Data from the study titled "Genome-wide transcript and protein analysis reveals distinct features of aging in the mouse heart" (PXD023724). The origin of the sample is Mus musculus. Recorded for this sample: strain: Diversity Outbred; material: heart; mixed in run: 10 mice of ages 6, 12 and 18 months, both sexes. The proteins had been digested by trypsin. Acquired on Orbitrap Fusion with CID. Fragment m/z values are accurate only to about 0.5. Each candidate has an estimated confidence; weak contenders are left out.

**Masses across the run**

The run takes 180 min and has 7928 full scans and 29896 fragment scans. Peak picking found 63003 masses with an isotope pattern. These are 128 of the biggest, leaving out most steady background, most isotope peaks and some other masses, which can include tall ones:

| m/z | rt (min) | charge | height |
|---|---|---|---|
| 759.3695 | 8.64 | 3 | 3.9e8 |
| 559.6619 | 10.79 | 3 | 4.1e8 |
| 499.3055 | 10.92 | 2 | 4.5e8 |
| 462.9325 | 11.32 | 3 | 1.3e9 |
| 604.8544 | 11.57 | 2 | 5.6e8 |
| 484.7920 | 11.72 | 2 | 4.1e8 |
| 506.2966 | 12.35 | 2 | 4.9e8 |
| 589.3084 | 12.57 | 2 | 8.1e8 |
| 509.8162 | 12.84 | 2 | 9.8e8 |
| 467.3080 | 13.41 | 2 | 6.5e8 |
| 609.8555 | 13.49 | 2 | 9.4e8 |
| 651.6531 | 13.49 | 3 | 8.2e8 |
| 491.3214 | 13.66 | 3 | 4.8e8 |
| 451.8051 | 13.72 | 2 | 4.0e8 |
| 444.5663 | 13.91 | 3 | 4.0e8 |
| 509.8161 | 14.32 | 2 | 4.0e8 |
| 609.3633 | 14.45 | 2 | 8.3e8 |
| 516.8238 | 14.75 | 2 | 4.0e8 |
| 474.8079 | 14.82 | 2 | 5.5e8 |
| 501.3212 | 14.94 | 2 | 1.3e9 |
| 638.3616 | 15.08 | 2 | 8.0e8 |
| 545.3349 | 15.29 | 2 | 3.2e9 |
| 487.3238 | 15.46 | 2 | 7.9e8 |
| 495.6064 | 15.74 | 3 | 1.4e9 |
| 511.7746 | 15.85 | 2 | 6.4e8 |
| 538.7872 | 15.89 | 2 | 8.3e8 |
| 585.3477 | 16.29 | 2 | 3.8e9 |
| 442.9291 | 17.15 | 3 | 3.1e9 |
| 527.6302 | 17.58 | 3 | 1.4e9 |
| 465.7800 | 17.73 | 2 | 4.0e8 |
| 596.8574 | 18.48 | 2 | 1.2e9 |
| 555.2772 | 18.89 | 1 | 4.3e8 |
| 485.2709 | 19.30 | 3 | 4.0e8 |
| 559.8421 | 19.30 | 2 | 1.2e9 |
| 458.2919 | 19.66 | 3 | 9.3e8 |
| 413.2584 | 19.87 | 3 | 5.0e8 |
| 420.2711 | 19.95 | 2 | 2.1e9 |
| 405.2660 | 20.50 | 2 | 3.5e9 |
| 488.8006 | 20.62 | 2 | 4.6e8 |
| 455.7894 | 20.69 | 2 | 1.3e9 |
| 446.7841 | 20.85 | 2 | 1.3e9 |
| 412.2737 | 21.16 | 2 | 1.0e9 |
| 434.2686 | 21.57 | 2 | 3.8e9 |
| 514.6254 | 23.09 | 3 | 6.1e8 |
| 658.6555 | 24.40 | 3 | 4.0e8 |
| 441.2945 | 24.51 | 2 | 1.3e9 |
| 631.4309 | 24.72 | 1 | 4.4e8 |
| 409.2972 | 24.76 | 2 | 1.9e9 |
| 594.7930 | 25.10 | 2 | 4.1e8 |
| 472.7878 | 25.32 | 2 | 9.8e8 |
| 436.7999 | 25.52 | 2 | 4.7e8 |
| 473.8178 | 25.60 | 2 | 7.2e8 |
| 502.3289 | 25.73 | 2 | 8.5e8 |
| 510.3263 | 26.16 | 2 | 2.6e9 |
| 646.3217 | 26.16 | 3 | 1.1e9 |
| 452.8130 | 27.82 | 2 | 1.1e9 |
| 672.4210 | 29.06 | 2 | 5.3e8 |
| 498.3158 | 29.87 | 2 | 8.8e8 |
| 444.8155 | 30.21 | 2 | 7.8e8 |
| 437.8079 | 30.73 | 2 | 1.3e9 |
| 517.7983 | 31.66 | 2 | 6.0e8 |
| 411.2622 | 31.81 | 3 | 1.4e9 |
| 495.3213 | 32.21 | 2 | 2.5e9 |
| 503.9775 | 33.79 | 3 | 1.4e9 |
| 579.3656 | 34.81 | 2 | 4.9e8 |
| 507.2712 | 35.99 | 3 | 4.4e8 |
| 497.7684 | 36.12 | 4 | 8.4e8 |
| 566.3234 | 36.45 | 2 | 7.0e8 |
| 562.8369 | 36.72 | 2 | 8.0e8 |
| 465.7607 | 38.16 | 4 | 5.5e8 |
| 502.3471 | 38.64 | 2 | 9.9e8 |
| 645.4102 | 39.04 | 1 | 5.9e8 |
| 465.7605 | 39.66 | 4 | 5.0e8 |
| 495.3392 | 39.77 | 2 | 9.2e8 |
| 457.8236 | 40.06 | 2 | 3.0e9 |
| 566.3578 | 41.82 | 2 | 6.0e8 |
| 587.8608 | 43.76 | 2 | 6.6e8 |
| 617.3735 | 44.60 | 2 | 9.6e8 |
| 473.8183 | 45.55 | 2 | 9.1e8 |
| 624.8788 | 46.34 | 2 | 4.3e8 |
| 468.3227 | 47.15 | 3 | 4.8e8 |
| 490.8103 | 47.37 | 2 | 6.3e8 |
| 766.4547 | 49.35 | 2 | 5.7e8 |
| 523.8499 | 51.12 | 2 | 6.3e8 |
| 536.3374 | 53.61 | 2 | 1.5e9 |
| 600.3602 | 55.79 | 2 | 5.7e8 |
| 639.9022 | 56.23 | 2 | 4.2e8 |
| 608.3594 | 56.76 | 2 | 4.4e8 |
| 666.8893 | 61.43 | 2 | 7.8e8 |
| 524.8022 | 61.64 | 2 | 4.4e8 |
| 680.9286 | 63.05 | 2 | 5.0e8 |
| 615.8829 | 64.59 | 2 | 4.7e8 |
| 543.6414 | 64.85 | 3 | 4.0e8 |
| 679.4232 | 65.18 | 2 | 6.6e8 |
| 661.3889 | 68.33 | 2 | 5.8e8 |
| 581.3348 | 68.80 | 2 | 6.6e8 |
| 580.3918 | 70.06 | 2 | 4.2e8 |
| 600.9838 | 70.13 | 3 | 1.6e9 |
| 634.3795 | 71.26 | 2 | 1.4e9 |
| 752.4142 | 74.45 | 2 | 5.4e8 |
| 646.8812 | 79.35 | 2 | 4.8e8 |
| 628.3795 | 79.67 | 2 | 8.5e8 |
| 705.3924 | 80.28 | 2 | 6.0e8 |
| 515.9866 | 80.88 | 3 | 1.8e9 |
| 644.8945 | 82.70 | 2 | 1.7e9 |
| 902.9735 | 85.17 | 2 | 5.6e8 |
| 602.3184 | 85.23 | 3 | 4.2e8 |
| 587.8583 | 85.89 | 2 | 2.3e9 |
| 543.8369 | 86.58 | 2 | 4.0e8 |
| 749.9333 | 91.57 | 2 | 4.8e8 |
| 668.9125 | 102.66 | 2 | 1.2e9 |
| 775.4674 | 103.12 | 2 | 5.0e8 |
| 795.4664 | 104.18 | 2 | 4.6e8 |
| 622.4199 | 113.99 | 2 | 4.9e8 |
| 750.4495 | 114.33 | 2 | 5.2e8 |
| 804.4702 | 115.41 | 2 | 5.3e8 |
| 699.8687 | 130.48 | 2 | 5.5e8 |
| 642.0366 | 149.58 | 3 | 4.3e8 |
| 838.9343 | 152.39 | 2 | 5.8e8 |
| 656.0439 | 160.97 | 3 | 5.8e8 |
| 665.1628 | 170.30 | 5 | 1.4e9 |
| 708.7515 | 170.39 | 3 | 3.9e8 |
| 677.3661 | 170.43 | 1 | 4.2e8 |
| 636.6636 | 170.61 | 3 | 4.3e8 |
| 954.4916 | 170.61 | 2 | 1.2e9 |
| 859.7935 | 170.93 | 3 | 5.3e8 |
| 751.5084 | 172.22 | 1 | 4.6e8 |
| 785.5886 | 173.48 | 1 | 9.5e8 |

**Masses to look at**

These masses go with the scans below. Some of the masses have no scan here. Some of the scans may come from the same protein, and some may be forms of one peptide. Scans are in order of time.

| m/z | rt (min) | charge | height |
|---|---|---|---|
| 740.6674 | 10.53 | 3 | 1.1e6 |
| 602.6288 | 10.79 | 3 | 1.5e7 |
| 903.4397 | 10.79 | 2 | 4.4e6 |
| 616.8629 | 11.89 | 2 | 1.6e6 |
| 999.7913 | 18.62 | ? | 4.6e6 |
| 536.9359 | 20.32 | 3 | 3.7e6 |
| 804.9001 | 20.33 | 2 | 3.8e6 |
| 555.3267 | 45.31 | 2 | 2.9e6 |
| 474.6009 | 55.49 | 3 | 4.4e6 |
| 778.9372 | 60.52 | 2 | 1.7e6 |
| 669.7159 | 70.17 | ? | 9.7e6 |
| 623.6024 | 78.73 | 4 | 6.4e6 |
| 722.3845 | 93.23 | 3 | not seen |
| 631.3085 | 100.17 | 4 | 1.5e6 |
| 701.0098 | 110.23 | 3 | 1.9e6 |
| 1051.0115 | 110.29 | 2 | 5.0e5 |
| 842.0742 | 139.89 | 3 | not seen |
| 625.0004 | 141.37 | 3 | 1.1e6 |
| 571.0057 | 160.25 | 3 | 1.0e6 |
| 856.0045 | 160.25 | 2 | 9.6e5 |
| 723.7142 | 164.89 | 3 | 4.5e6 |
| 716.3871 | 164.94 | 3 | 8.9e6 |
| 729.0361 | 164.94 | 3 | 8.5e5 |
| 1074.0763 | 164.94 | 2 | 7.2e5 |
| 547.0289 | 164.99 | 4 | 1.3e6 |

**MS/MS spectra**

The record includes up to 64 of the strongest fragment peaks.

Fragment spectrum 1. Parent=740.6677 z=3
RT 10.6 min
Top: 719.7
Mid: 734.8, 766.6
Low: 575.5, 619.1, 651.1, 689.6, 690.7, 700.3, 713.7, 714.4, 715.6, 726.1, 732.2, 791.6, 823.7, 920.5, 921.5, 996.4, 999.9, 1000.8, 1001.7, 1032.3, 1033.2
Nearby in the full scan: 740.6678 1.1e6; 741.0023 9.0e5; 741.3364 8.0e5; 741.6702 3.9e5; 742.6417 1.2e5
Suggested sequence: [TMT6plex]-SEESEEPM[Oxidation]ETDQNAK[TMT6plex] and a sodium ion in place of a proton (+21.982 Da), position not fixed by the fragments
Reliability: 0.35
Other contenders: [TMT6plex]-SEESEEP[Oxidation]METDQNAK[TMT6plex] and a sodium ion in place of a proton (+21.982 Da), position not fixed by the fragments (0.05); anything else (0.60)
The fragments leave the site open.
Protein: Heat shock 70 kDa protein 4 (Hspa4, Q61316), if the peptide is right
Peak assignments for the leading candidate: 689.6 (y4), 651.1 (y9²⁺), 920.5 (b6), 766.6 (b11²⁺), 734.8 (p-H2O³⁺), 690.7 (y4 iso1), 921.5 (b6 iso1)

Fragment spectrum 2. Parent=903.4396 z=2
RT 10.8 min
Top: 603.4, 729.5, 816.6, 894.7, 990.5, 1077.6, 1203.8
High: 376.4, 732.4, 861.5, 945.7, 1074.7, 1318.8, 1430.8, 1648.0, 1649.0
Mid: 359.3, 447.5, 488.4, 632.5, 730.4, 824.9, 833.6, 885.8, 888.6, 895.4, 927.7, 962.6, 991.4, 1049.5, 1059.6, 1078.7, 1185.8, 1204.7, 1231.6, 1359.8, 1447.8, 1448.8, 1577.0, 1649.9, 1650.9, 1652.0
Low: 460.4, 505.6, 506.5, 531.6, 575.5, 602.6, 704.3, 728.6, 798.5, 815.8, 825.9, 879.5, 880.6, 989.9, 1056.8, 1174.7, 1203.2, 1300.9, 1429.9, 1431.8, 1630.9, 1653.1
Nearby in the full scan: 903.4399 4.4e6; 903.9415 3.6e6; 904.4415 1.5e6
Suggested sequence: [TMT6plex]-EEDEEESPGQAK[TMT6plex]
Reliability: 0.99
Other contenders: none
Protein: Calreticulin (Calr, P14211)
Peak assignments: 376.4 (y1 +K[TMT6plex]), 447.5 (y2 +A), 632.5 (y4 +GQ), 729.5 (y5 +P), 816.6 (y6 +S), 945.7 (y7 +E), 1074.7 (y8 +E), 1203.8 (y9 +E), 602.6 (y9²⁺), 1318.8 (y10 +D), 1447.8 (y11 +E), 359.3 (b1 +[TMT6plex]-E), 488.4 (b2 +E), 603.4 (b3 +D), 732.4 (b4 +E), 861.5 (b5 +E), 990.5 (b6 +E), 1077.6 (b7 +S), 1174.7 (b8 +P), 1231.6 (b9 +G), 1359.8 (b10 +Q), 927.7 (y7-H2O), 1056.8 (y8-H2O), 1185.8 (y9-H2O), 1300.9 (y10-H2O), 1429.9 (y11-H2O), 1059.6 (b7-H2O), 460.4 (a2), 704.3 (a4), 833.6 (a5), 962.6 (a6), 1049.5 (a7), 1430.8 (b11 or y11-NH3), 894.7 (p-H2O²⁺), 730.4 (y5 iso1), 991.4 (b6 iso1), 1078.7 (b7 iso1), 1204.7 (y9 iso1), 1448.8 (y11 iso1)

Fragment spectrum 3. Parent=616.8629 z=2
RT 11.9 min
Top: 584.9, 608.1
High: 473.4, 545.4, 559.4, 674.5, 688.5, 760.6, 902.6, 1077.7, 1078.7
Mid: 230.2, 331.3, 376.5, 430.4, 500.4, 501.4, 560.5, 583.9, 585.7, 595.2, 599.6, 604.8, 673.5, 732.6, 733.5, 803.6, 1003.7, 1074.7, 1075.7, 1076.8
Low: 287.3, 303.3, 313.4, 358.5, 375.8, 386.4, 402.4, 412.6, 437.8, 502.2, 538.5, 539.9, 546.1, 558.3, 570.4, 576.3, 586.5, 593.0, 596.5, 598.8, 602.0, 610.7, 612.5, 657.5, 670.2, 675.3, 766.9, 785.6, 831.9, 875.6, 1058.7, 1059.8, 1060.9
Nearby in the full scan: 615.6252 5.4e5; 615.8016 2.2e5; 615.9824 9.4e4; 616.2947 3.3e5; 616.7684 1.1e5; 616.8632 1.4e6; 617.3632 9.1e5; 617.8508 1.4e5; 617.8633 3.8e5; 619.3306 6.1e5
Suggested sequence: [TMT6plex]-QDLSSPK[TMT6plex]
Reliability: 0.35
Other contenders: anything else (0.65)
Protein: Zinc finger protein 438 (Zfp438, Q8BFX2), if the peptide is right
Peak assignments: 376.5 (y1 +K[TMT6plex]), 560.5 (y3 +SP), 760.6 (y5 +LS), 875.6 (y6 +D), 673.5 (b4), 473.4 (y2 or b2), 608.1 (p-H2O²⁺)

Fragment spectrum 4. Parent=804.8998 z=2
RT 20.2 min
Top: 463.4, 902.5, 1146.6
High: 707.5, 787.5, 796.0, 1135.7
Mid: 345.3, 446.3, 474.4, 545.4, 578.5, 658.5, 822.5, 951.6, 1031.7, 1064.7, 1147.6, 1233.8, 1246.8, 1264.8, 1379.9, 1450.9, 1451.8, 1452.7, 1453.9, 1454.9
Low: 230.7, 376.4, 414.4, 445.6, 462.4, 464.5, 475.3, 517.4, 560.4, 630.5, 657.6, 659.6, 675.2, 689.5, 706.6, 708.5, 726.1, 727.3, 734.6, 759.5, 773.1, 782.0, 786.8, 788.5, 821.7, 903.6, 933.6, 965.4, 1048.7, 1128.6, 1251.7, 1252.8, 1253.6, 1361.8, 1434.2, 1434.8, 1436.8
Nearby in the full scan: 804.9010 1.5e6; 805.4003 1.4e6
Suggested sequence: [TMT6plex]-DEALEDEDSK[TMT6plex]
Reliability: 0.99
Other contenders: none
Protein: Eukaryotic translation initiation factor 2 subunit 2 (Eif2s2, Q99L45)
Peak assignments: 376.4 (y1 +K[TMT6plex]), 463.4 (y2 +S), 578.5 (y3 +D), 707.5 (y4 +E), 822.5 (y5 +D), 951.6 (y6 +E), 1064.7 (y7 +L), 1135.7 (y8 +A), 1264.8 (y9 +E), 345.3 (b1 +[TMT6plex]-D), 474.4 (b2 +E), 545.4 (b3 +A), 658.5 (b4 +L), 787.5 (b5 +E), 902.5 (b6 +D), 1031.7 (b7 +E), 1146.6 (b8 +D), 1233.8 (b9 +S), 689.5 (y4-H2O), 933.6 (y6-H2O), 1246.8 (y9-H2O), 1128.6 (b8-H2O), 517.4 (a3), 630.5 (a4), 796.0 (p-H2O²⁺), 464.5 (y2 iso1), 475.3 (b2 iso1), 659.6 (b4 iso1), 708.5 (y4 iso1), 788.5 (b5 iso1), 903.6 (b6 iso1), 1147.6 (b8 iso1)

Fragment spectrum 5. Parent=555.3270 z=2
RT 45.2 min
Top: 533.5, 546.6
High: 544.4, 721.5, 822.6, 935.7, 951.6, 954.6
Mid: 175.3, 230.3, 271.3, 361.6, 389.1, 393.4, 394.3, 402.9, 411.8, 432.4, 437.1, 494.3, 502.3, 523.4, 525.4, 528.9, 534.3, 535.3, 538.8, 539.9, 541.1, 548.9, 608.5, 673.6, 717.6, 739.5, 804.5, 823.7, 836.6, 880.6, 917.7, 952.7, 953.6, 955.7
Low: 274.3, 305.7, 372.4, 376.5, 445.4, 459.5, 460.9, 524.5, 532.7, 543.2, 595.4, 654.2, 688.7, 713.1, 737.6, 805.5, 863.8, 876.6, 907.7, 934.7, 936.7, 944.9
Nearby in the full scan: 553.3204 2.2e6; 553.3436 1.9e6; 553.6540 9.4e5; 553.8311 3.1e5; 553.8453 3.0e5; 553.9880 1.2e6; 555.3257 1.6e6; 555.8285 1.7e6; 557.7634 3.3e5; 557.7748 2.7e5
Suggested sequence: [TMT6plex]-YTNLTLR
Reliability: 0.98
Other contenders: none
Protein: WD repeat-containing protein 1 (Wdr1, O88342)
Peak assignments: 175.3 (y1 +R), 502.3 (y4 +LTL), 717.6 (y6 +TN), 393.4 (b1 +[TMT6plex]-Y), 494.3 (b2 +T), 608.5 (b3 +N), 721.5 (b4 +L), 822.6 (b5 +T), 935.7 (b6 +L), 271.3 (y2-NH3), 372.4 (y3-NH3), 804.5 (b5-H2O), 917.7 (b6-H2O), 907.7 (a6), 546.6 (p-H2O²⁺), 823.7 (b5 iso1), 936.7 (b6 iso1)

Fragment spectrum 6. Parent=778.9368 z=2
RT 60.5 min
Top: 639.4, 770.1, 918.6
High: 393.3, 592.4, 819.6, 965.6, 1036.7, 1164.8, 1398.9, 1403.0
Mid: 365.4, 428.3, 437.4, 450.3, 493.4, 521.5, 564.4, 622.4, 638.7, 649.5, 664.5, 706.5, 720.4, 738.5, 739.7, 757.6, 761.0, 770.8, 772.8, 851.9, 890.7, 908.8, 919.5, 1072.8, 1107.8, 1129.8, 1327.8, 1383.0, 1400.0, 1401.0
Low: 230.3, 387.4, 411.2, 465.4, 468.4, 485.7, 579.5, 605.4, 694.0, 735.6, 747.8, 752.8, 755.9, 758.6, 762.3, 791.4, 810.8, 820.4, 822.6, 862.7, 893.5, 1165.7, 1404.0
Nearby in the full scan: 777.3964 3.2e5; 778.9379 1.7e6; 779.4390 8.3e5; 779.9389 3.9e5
Suggested sequence: [TMT6plex]-YGAAGGLVPGGPGVR
Reliability: 0.99
Other contenders: none
Protein: Elastin (Eln, P54320)
Peak assignments: 428.3 (y4), 639.4 (y7 +PGG), 738.5 (y8 +V), 908.8 (y10 +GL), 965.6 (y11 +G), 1036.7 (y12 +A), 1107.8 (y13 +A), 1164.8 (y14 +G), 393.3 (b1 +[TMT6plex]-Y), 450.3 (b2 +G), 521.5 (b3 +A), 592.4 (b4 +A), 649.5 (b5 +G), 706.5 (b6 +G), 819.6 (b7 +L), 918.6 (b8 +V), 1072.8 (b10 +PG), 1129.8 (b11 +G), 1383.0 (b14 +PGV), 468.4 (y5-NH3), 622.4 (y7-NH3), 365.4 (a1), 493.4 (a3), 564.4 (a4), 770.1 (p-H2O²⁺), 739.7 (y8 iso1), 820.4 (b7 iso1), 919.5 (b8 iso1), 1165.7 (y14 iso1)

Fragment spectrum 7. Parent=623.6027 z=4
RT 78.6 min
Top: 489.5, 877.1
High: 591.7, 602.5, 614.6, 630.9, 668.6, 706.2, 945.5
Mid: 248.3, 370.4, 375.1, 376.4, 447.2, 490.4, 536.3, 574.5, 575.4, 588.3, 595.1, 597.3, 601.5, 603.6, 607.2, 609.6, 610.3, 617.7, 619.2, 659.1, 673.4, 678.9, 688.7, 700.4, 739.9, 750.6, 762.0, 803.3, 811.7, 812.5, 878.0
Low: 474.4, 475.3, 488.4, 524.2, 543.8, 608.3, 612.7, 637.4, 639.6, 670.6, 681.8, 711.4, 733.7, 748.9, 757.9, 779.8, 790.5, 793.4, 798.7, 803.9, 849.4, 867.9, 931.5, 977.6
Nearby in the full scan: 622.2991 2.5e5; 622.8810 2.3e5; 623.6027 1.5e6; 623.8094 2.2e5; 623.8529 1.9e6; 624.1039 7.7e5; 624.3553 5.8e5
Suggested sequence: TK[TMT6plex]DEYLINSQTTEHIIK[TMT6plex]
Reliability: 0.90
Other contenders: none
Protein: Isoleucine--tRNA ligase, mitochondrial (Iars2, Q8BIJ6)
Peak assignments: 376.4 (y1 +K[TMT6plex]), 489.5 (y2 +I), 602.5 (y3 +I), 597.3 (y13³⁺), 574.5 (b3 +TK[TMT6plex]D), 711.4 (b10²⁺), 762.0 (b11²⁺ +T), 812.5 (b12²⁺ +T), 877.1 (b13²⁺ +E), 945.5 (b14²⁺ +H), 630.9 (b14³⁺), 668.6 (b15³⁺ +I), 706.2 (b16³⁺ +I), 603.6 (y3 iso1)

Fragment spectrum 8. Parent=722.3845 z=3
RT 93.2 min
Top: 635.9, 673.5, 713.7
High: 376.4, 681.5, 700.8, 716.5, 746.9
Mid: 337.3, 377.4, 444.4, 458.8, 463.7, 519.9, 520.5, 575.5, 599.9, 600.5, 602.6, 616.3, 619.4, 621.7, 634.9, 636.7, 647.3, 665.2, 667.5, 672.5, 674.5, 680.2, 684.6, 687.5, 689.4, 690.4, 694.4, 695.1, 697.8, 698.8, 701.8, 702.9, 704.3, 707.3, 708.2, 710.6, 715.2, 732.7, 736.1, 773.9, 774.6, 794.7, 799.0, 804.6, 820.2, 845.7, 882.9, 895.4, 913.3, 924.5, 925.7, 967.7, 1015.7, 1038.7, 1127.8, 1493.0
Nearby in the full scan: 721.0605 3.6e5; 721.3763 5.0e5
Suggested sequence: [TMT6plex]-TIPANQAIC[Carbamidomethyl]YMPEAK[TMT6plex]
Reliability: 0.99
Other contenders: none
Protein: Isoleucine--tRNA ligase, mitochondrial (Iars2, Q8BIJ6)
Peak assignments: 376.4 (y1 +K[TMT6plex]), 673.5 (y4 +PEA), 337.3 (y4²⁺), 804.6 (y5 +M), 967.7 (y6 +Y), 1127.8 (y7 +C[Carbamidomethyl]), 444.4 (b2 +[TMT6plex]-TI), 925.7 (b7), 463.7 (b7²⁺), 1038.7 (b8 +I), 519.9 (b8²⁺), 599.9 (b9²⁺ +C[Carbamidomethyl]), 681.5 (b10²⁺ +Y), 1493.0 (b11 +M), 746.9 (b11²⁺), 895.4 (b14²⁺ +PEA), 672.5 (b10-H2O²⁺), 716.5 (p-H2O³⁺), 377.4 (y1 iso1), 674.5 (y4 iso1)

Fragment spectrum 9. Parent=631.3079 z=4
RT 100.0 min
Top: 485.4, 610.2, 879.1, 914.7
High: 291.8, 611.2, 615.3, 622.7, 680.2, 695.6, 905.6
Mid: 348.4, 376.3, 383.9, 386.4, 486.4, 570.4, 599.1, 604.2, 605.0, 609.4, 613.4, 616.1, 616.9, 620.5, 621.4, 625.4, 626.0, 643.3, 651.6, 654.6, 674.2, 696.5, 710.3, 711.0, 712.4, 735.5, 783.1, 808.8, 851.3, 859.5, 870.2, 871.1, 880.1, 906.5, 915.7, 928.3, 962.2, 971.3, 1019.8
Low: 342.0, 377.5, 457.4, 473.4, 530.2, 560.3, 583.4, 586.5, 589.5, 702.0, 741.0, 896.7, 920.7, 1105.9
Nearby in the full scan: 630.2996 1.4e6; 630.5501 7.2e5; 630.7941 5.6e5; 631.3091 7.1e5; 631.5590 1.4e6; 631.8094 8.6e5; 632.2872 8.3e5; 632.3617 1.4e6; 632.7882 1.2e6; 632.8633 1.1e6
Suggested sequence: unknown

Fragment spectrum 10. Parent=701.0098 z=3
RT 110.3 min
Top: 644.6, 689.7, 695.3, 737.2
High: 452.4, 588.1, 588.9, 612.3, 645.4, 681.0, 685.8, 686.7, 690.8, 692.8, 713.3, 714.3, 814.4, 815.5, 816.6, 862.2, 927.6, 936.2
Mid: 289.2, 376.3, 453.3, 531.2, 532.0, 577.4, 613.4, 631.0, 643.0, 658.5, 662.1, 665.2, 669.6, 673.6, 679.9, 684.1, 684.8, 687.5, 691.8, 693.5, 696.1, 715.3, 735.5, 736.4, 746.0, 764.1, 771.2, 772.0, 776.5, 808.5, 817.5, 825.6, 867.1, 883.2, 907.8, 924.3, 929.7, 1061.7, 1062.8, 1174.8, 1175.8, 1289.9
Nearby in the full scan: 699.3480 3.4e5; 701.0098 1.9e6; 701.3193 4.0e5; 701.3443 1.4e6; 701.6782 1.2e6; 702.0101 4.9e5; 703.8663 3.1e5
Suggested sequence: [TMT6plex]-LESC[Carbamidomethyl]GVADLITTC[Carbamidomethyl]YGGR
Reliability: 0.99
Other contenders: none
Protein: Glycerol-3-phosphate dehydrogenase 1-like protein (Gpd1l, Q3ULJ0) (or a close relative)
Peak assignments: 289.2 (y3 +GGR), 452.4 (y4 +Y), 612.3 (y5 +C[Carbamidomethyl]), 713.3 (y6 +T), 814.4 (y7 +T), 927.6 (y8 +I), 772.0 (y14²⁺), 776.5 (b5), 1061.7 (b8 +VAD), 1174.8 (b9 +L), 588.1 (b9²⁺), 644.6 (b10²⁺ +I), 825.6 (b13²⁺ +TTC[Carbamidomethyl]), 736.4 (b12-H2O²⁺)

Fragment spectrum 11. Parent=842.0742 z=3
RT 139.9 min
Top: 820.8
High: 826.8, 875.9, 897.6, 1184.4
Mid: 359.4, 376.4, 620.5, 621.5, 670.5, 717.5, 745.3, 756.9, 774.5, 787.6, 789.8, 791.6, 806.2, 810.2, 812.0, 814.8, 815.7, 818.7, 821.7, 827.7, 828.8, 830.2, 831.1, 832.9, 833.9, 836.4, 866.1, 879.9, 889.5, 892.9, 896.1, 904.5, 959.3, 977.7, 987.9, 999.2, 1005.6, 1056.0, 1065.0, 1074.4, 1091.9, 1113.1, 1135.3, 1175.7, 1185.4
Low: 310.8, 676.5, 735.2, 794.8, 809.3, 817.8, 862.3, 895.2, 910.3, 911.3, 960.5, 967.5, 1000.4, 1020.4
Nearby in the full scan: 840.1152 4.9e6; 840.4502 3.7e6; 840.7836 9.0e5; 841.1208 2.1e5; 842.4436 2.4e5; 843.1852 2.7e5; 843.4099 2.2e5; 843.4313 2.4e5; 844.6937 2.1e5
Suggested sequence: [TMT6plex]-LATGSDDNC[Carbamidomethyl]AAFFEGPPFK[TMT6plex] with a sodium ion in place of a proton (+21.982 Da) (unlocalised)
Reliability: 0.90
Other contenders: none
Protein: WD repeat-containing protein 1 (Wdr1, O88342)
Peak assignments: 376.4 (y1 +K[TMT6plex]), 620.5 (y3 +PF), 717.5 (y4 +P), 670.5 (y10²⁺), 1005.6 (y16²⁺), 1056.0 (y17²⁺ +T), 1091.9 (y18²⁺ +A), 904.5 (b15²⁺), 774.5 (y5 or b6), 875.9 (y13²⁺ or b14²⁺), 621.5 (y3 iso1)

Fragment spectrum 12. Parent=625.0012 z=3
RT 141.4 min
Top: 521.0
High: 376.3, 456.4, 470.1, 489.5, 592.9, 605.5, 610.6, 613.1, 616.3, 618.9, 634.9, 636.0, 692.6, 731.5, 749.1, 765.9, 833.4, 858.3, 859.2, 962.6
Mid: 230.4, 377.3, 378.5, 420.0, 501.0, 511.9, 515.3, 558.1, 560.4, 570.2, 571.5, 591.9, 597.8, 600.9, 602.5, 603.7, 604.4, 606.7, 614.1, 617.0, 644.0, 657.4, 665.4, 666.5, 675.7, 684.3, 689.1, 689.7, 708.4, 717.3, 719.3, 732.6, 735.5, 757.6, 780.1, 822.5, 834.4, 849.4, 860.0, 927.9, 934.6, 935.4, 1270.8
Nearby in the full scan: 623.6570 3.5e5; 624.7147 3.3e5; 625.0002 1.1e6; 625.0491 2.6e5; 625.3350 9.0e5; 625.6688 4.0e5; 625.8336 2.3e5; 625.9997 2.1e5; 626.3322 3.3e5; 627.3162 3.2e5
Suggested sequence: [TMT6plex]-IFDIDEAEEAIK[TMT6plex] with a sodium ion in place of a proton (+21.982 Da) (unlocalised)
Reliability: 0.90
Other contenders: none
Protein: Eukaryotic translation initiation factor 2 subunit 2 (Eif2s2, Q99L45)
Peak assignments: 376.3 (y1 +K[TMT6plex]), 489.5 (y2 +I), 560.4 (y3 +A), 456.4 (y6²⁺ +AEE[Cation:Na]), 521.0 (y7²⁺ +E), 634.9 (y9²⁺ +ID), 692.6 (y10²⁺ +D), 765.9 (y11²⁺ +F), 605.5 (b3 +[TMT6plex]-IFD), 833.4 (b5 +ID), 962.6 (b6 +E), 657.4 (b9²⁺ +AEE[Cation:Na]), 822.5 (y5-H2O), 511.9 (y7-H2O²⁺), 377.3 (y1 iso1), 606.7 (b3 iso1), 834.4 (b5 iso1)

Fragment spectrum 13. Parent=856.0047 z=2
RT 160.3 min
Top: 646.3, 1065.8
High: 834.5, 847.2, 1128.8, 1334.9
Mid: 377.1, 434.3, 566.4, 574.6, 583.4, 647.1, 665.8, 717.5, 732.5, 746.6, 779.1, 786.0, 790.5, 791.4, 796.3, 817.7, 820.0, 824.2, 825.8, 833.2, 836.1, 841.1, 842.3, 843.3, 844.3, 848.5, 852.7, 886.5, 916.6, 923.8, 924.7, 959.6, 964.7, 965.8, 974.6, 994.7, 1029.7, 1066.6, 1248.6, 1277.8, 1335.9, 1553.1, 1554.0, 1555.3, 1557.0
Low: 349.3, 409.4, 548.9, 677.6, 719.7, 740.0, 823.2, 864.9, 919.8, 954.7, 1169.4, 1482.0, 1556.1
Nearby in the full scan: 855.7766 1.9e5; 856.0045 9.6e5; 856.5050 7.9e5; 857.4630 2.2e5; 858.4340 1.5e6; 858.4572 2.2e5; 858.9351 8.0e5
Suggested sequence: [TMT6plex]-FGPDAAAGLVPLVVR
Reliability: 0.99
Other contenders: none
Protein: Rab-interacting lysosomal protein (Rilp, Q5ND29)
Peak assignments: 583.4 (y5), 852.7 (y8 +GLV), 923.8 (y9 +A), 994.7 (y10 +A), 1065.8 (y11 +A), 1277.8 (y13 +PD), 1334.9 (y14 +G), 377.1 (b1 +[TMT6plex]-F), 434.3 (b2 +G), 646.3 (b4 +PD), 717.5 (b5 +A), 916.6 (b8 +AAG), 1029.7 (b9 +L), 1128.8 (b10 +V), 566.4 (y5-NH3), 349.3 (a1), 847.2 (p-H2O²⁺), 924.7 (y9 iso1), 1066.6 (y11 iso1), 1335.9 (y14 iso1)

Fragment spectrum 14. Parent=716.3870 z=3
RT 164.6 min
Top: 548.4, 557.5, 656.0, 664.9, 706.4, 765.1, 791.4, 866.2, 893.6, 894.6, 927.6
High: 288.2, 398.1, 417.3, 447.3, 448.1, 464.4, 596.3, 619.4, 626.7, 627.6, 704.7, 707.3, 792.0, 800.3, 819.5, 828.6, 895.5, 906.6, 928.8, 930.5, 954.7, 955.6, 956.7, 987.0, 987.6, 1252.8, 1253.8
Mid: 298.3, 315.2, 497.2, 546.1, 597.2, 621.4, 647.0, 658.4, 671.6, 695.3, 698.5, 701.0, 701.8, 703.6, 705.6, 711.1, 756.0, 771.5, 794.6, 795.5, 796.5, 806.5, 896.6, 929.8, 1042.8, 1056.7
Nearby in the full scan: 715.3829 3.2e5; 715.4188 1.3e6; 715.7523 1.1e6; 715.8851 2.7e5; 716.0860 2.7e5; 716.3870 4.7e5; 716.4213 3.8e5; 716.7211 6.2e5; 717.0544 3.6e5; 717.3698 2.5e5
Suggested sequence: [TMT6plex]-VLSELGVDAQSLSAMEIR
Reliability: 0.99
Other contenders: none
Protein: Isoleucine--tRNA ligase, mitochondrial (Iars2, Q8BIJ6)
Peak assignments: 288.2 (y2 +IR), 417.3 (y3 +E), 548.4 (y4 +M), 619.4 (y5 +A), 706.4 (y6 +S), 819.5 (y7 +L), 906.6 (y8 +S), 658.4 (b4), 771.5 (b5 +L), 828.6 (b6 +G), 927.6 (b7 +V), 1042.8 (b8 +D), 557.5 (b9²⁺ +A), 621.4 (b10²⁺ +Q), 664.9 (b11²⁺ +S), 765.1 (b13²⁺ +LS), 866.2 (b15²⁺ +AM), 930.5 (b16²⁺ +E), 987.0 (b17²⁺ +I), 656.0 (b11-H2O²⁺), 756.0 (b13-H2O²⁺), 707.3 (y6 iso1)

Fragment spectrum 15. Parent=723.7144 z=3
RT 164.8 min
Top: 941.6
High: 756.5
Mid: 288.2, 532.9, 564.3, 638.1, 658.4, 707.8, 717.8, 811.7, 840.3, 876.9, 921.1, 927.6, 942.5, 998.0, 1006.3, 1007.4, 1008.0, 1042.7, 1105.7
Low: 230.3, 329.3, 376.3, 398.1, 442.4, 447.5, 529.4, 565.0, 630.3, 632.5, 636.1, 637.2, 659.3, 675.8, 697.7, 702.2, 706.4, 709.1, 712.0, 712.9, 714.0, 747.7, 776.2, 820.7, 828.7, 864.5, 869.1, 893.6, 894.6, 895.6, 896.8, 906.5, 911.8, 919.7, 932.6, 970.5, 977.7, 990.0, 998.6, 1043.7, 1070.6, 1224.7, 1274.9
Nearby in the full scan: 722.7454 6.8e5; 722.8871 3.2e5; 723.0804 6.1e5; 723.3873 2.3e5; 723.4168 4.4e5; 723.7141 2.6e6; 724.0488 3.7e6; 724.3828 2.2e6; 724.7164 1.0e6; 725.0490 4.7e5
Against scan 14, the neutral mass is about 21.98 Da heavier. Recurring here: that scan's b4, b6, b7, y2, y6 and y8. Moved by the same mass, divided by the ion's charge: scan 14's b10²⁺ to 632.5, b13²⁺ to 776.2, b15²⁺ to 876.9, b16²⁺ to 941.6, b17²⁺ to 998.0.
Suggested sequence: [TMT6plex]-VLSELGVDAQSLSAMEIR with a sodium ion in place of a proton (+21.982 Da) (unlocalised)
Reliability: 0.90
Other contenders: none
Protein: Isoleucine--tRNA ligase, mitochondrial (Iars2, Q8BIJ6)
Peak assignments: 288.2 (y2 +IR), 706.4 (y6), 906.5 (y8 +SL), 1105.7 (y10 +AQ), 756.5 (y14²⁺), 864.5 (y16²⁺ +SE), 921.1 (y17²⁺ +L), 329.3 (b1 +[TMT6plex]-V), 442.4 (b2 +L), 529.4 (b3 +S), 658.4 (b4 +E), 828.7 (b6 +LG), 927.6 (b7 +V), 532.9 (b8²⁺ +D[Cation:Na]), 632.5 (b10²⁺ +AQ), 776.2 (b13²⁺ +SLS), 876.9 (b15²⁺ +AM), 941.6 (b16²⁺ +E), 998.0 (b17²⁺ +I), 717.8 (p-H2O³⁺), 659.3 (b4 iso1)

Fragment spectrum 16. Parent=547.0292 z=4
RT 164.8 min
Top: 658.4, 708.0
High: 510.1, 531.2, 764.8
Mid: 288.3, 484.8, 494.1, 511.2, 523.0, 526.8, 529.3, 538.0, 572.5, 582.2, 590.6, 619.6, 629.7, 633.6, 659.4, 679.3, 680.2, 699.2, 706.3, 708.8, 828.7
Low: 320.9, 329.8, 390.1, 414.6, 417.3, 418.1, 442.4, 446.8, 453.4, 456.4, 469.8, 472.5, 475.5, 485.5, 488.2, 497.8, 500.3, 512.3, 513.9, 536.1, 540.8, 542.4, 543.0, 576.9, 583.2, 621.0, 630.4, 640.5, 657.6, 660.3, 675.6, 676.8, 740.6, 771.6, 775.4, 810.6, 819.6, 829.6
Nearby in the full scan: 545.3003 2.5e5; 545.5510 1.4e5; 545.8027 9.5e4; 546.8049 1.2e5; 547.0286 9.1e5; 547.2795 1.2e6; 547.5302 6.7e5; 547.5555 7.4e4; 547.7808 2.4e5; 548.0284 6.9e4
Compared with scan 14, this peptide measures about 37.95 Da heavier. Shared peaks include scan 14's b4, y2, y3 and y6.
Suggested sequence: [TMT6plex]-VLSELGVDAQSLSAMEIR, carrying a calcium ion in place of two protons (+37.947 Da) at an undetermined site
Reliability: 0.90
Other contenders: none
Protein: Isoleucine--tRNA ligase, mitochondrial (Iars2, Q8BIJ6)
Peak assignments: 288.3 (y2 +IR), 417.3 (y3 +E), 706.3 (y6 +SAM), 629.7 (y11²⁺), 679.3 (y12²⁺ +V), 708.0 (y13²⁺ +G), 764.8 (y14²⁺ +L), 442.4 (b2 +[TMT6plex]-VL), 529.3 (b3 +S), 658.4 (b4 +E), 531.2 (y4-NH3), 699.2 (y13-H2O²⁺ or y13-NH3²⁺), 659.4 (b4 iso1)

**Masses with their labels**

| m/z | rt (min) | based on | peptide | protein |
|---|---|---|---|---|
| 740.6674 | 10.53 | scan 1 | [TMT6plex]-SEESEEPM[Oxidation]ETDQNAK[TMT6plex], carrying a sodium ion in place of a proton (+21.982 Da) at an undetermined site (only a guess) | Hspa4, if the peptide is right |
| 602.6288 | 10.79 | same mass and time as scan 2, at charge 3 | [TMT6plex]-EEDEEESPGQAK[TMT6plex] | Calr |
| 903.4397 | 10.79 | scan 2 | [TMT6plex]-EEDEEESPGQAK[TMT6plex] | Calr |
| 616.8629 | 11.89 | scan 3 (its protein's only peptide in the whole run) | [TMT6plex]-QDLSSPK[TMT6plex] (only a guess) | Zfp438, if the peptide is right (rests on one peptide) |
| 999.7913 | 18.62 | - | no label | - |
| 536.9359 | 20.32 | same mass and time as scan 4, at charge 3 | [TMT6plex]-DEALEDEDSK[TMT6plex] | Eif2s2 |
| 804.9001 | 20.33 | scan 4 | [TMT6plex]-DEALEDEDSK[TMT6plex] | Eif2s2 |
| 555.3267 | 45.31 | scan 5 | [TMT6plex]-YTNLTLR | Wdr1 |
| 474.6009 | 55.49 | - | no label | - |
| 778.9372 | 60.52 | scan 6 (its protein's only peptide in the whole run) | [TMT6plex]-YGAAGGLVPGGPGVR | Eln (rests on one peptide) |
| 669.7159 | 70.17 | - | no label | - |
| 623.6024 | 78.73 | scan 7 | TK[TMT6plex]DEYLINSQTTEHIIK[TMT6plex] | Iars2 |
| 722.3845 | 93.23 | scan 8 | [TMT6plex]-TIPANQAIC[Carbamidomethyl]YMPEAK[TMT6plex] | Iars2 |
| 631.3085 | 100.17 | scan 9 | no label | - |
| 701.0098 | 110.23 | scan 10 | [TMT6plex]-LESC[Carbamidomethyl]GVADLITTC[Carbamidomethyl]YGGR | Gpd1l (or a close relative) |
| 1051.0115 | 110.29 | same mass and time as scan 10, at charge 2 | [TMT6plex]-LESC[Carbamidomethyl]GVADLITTC[Carbamidomethyl]YGGR | Gpd1l (or a close relative) |
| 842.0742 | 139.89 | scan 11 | [TMT6plex]-LATGSDDNC[Carbamidomethyl]AAFFEGPPFK[TMT6plex] plus a sodium ion in place of a proton (+21.982 Da), site not determined | Wdr1 |
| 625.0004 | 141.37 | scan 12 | [TMT6plex]-IFDIDEAEEAIK[TMT6plex], carrying a sodium ion in place of a proton (+21.982 Da) at an undetermined site | Eif2s2 |
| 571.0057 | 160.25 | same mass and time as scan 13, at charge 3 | [TMT6plex]-FGPDAAAGLVPLVVR | Rilp |
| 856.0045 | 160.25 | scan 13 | [TMT6plex]-FGPDAAAGLVPLVVR | Rilp |
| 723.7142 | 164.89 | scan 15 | [TMT6plex]-VLSELGVDAQSLSAMEIR, carrying a sodium ion in place of a proton (+21.982 Da) at an undetermined site | Iars2 |
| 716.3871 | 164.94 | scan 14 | [TMT6plex]-VLSELGVDAQSLSAMEIR | Iars2 |
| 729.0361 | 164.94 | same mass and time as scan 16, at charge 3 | [TMT6plex]-VLSELGVDAQSLSAMEIR + a calcium ion in place of two protons (+37.947 Da) (site open) | Iars2 |
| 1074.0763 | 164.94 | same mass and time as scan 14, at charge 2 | [TMT6plex]-VLSELGVDAQSLSAMEIR | Iars2 |
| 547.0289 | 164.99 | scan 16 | [TMT6plex]-VLSELGVDAQSLSAMEIR and a calcium ion in place of two protons (+37.947 Da), position not fixed by the fragments | Iars2 |

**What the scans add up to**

- Scans 4 and 12: 2 peptides of Eukaryotic translation initiation factor 2 subunit 2 (Eif2s2, Q99L45). These scans cover residues 88-99 and 143-152 of its 331 residues.
- Scans 5 and 11: 2 peptides of WD repeat-containing protein 1 (Wdr1, O88342). These scans cover residues 162-180 and 390-396 of its 606 residues.
- Scans 7, 8, 14, 15 and 16: 3 peptides of Isoleucine--tRNA ligase, mitochondrial (Iars2, Q8BIJ6). These scans cover residues 164-181, 303-317 and 539-555 of its 1012 residues.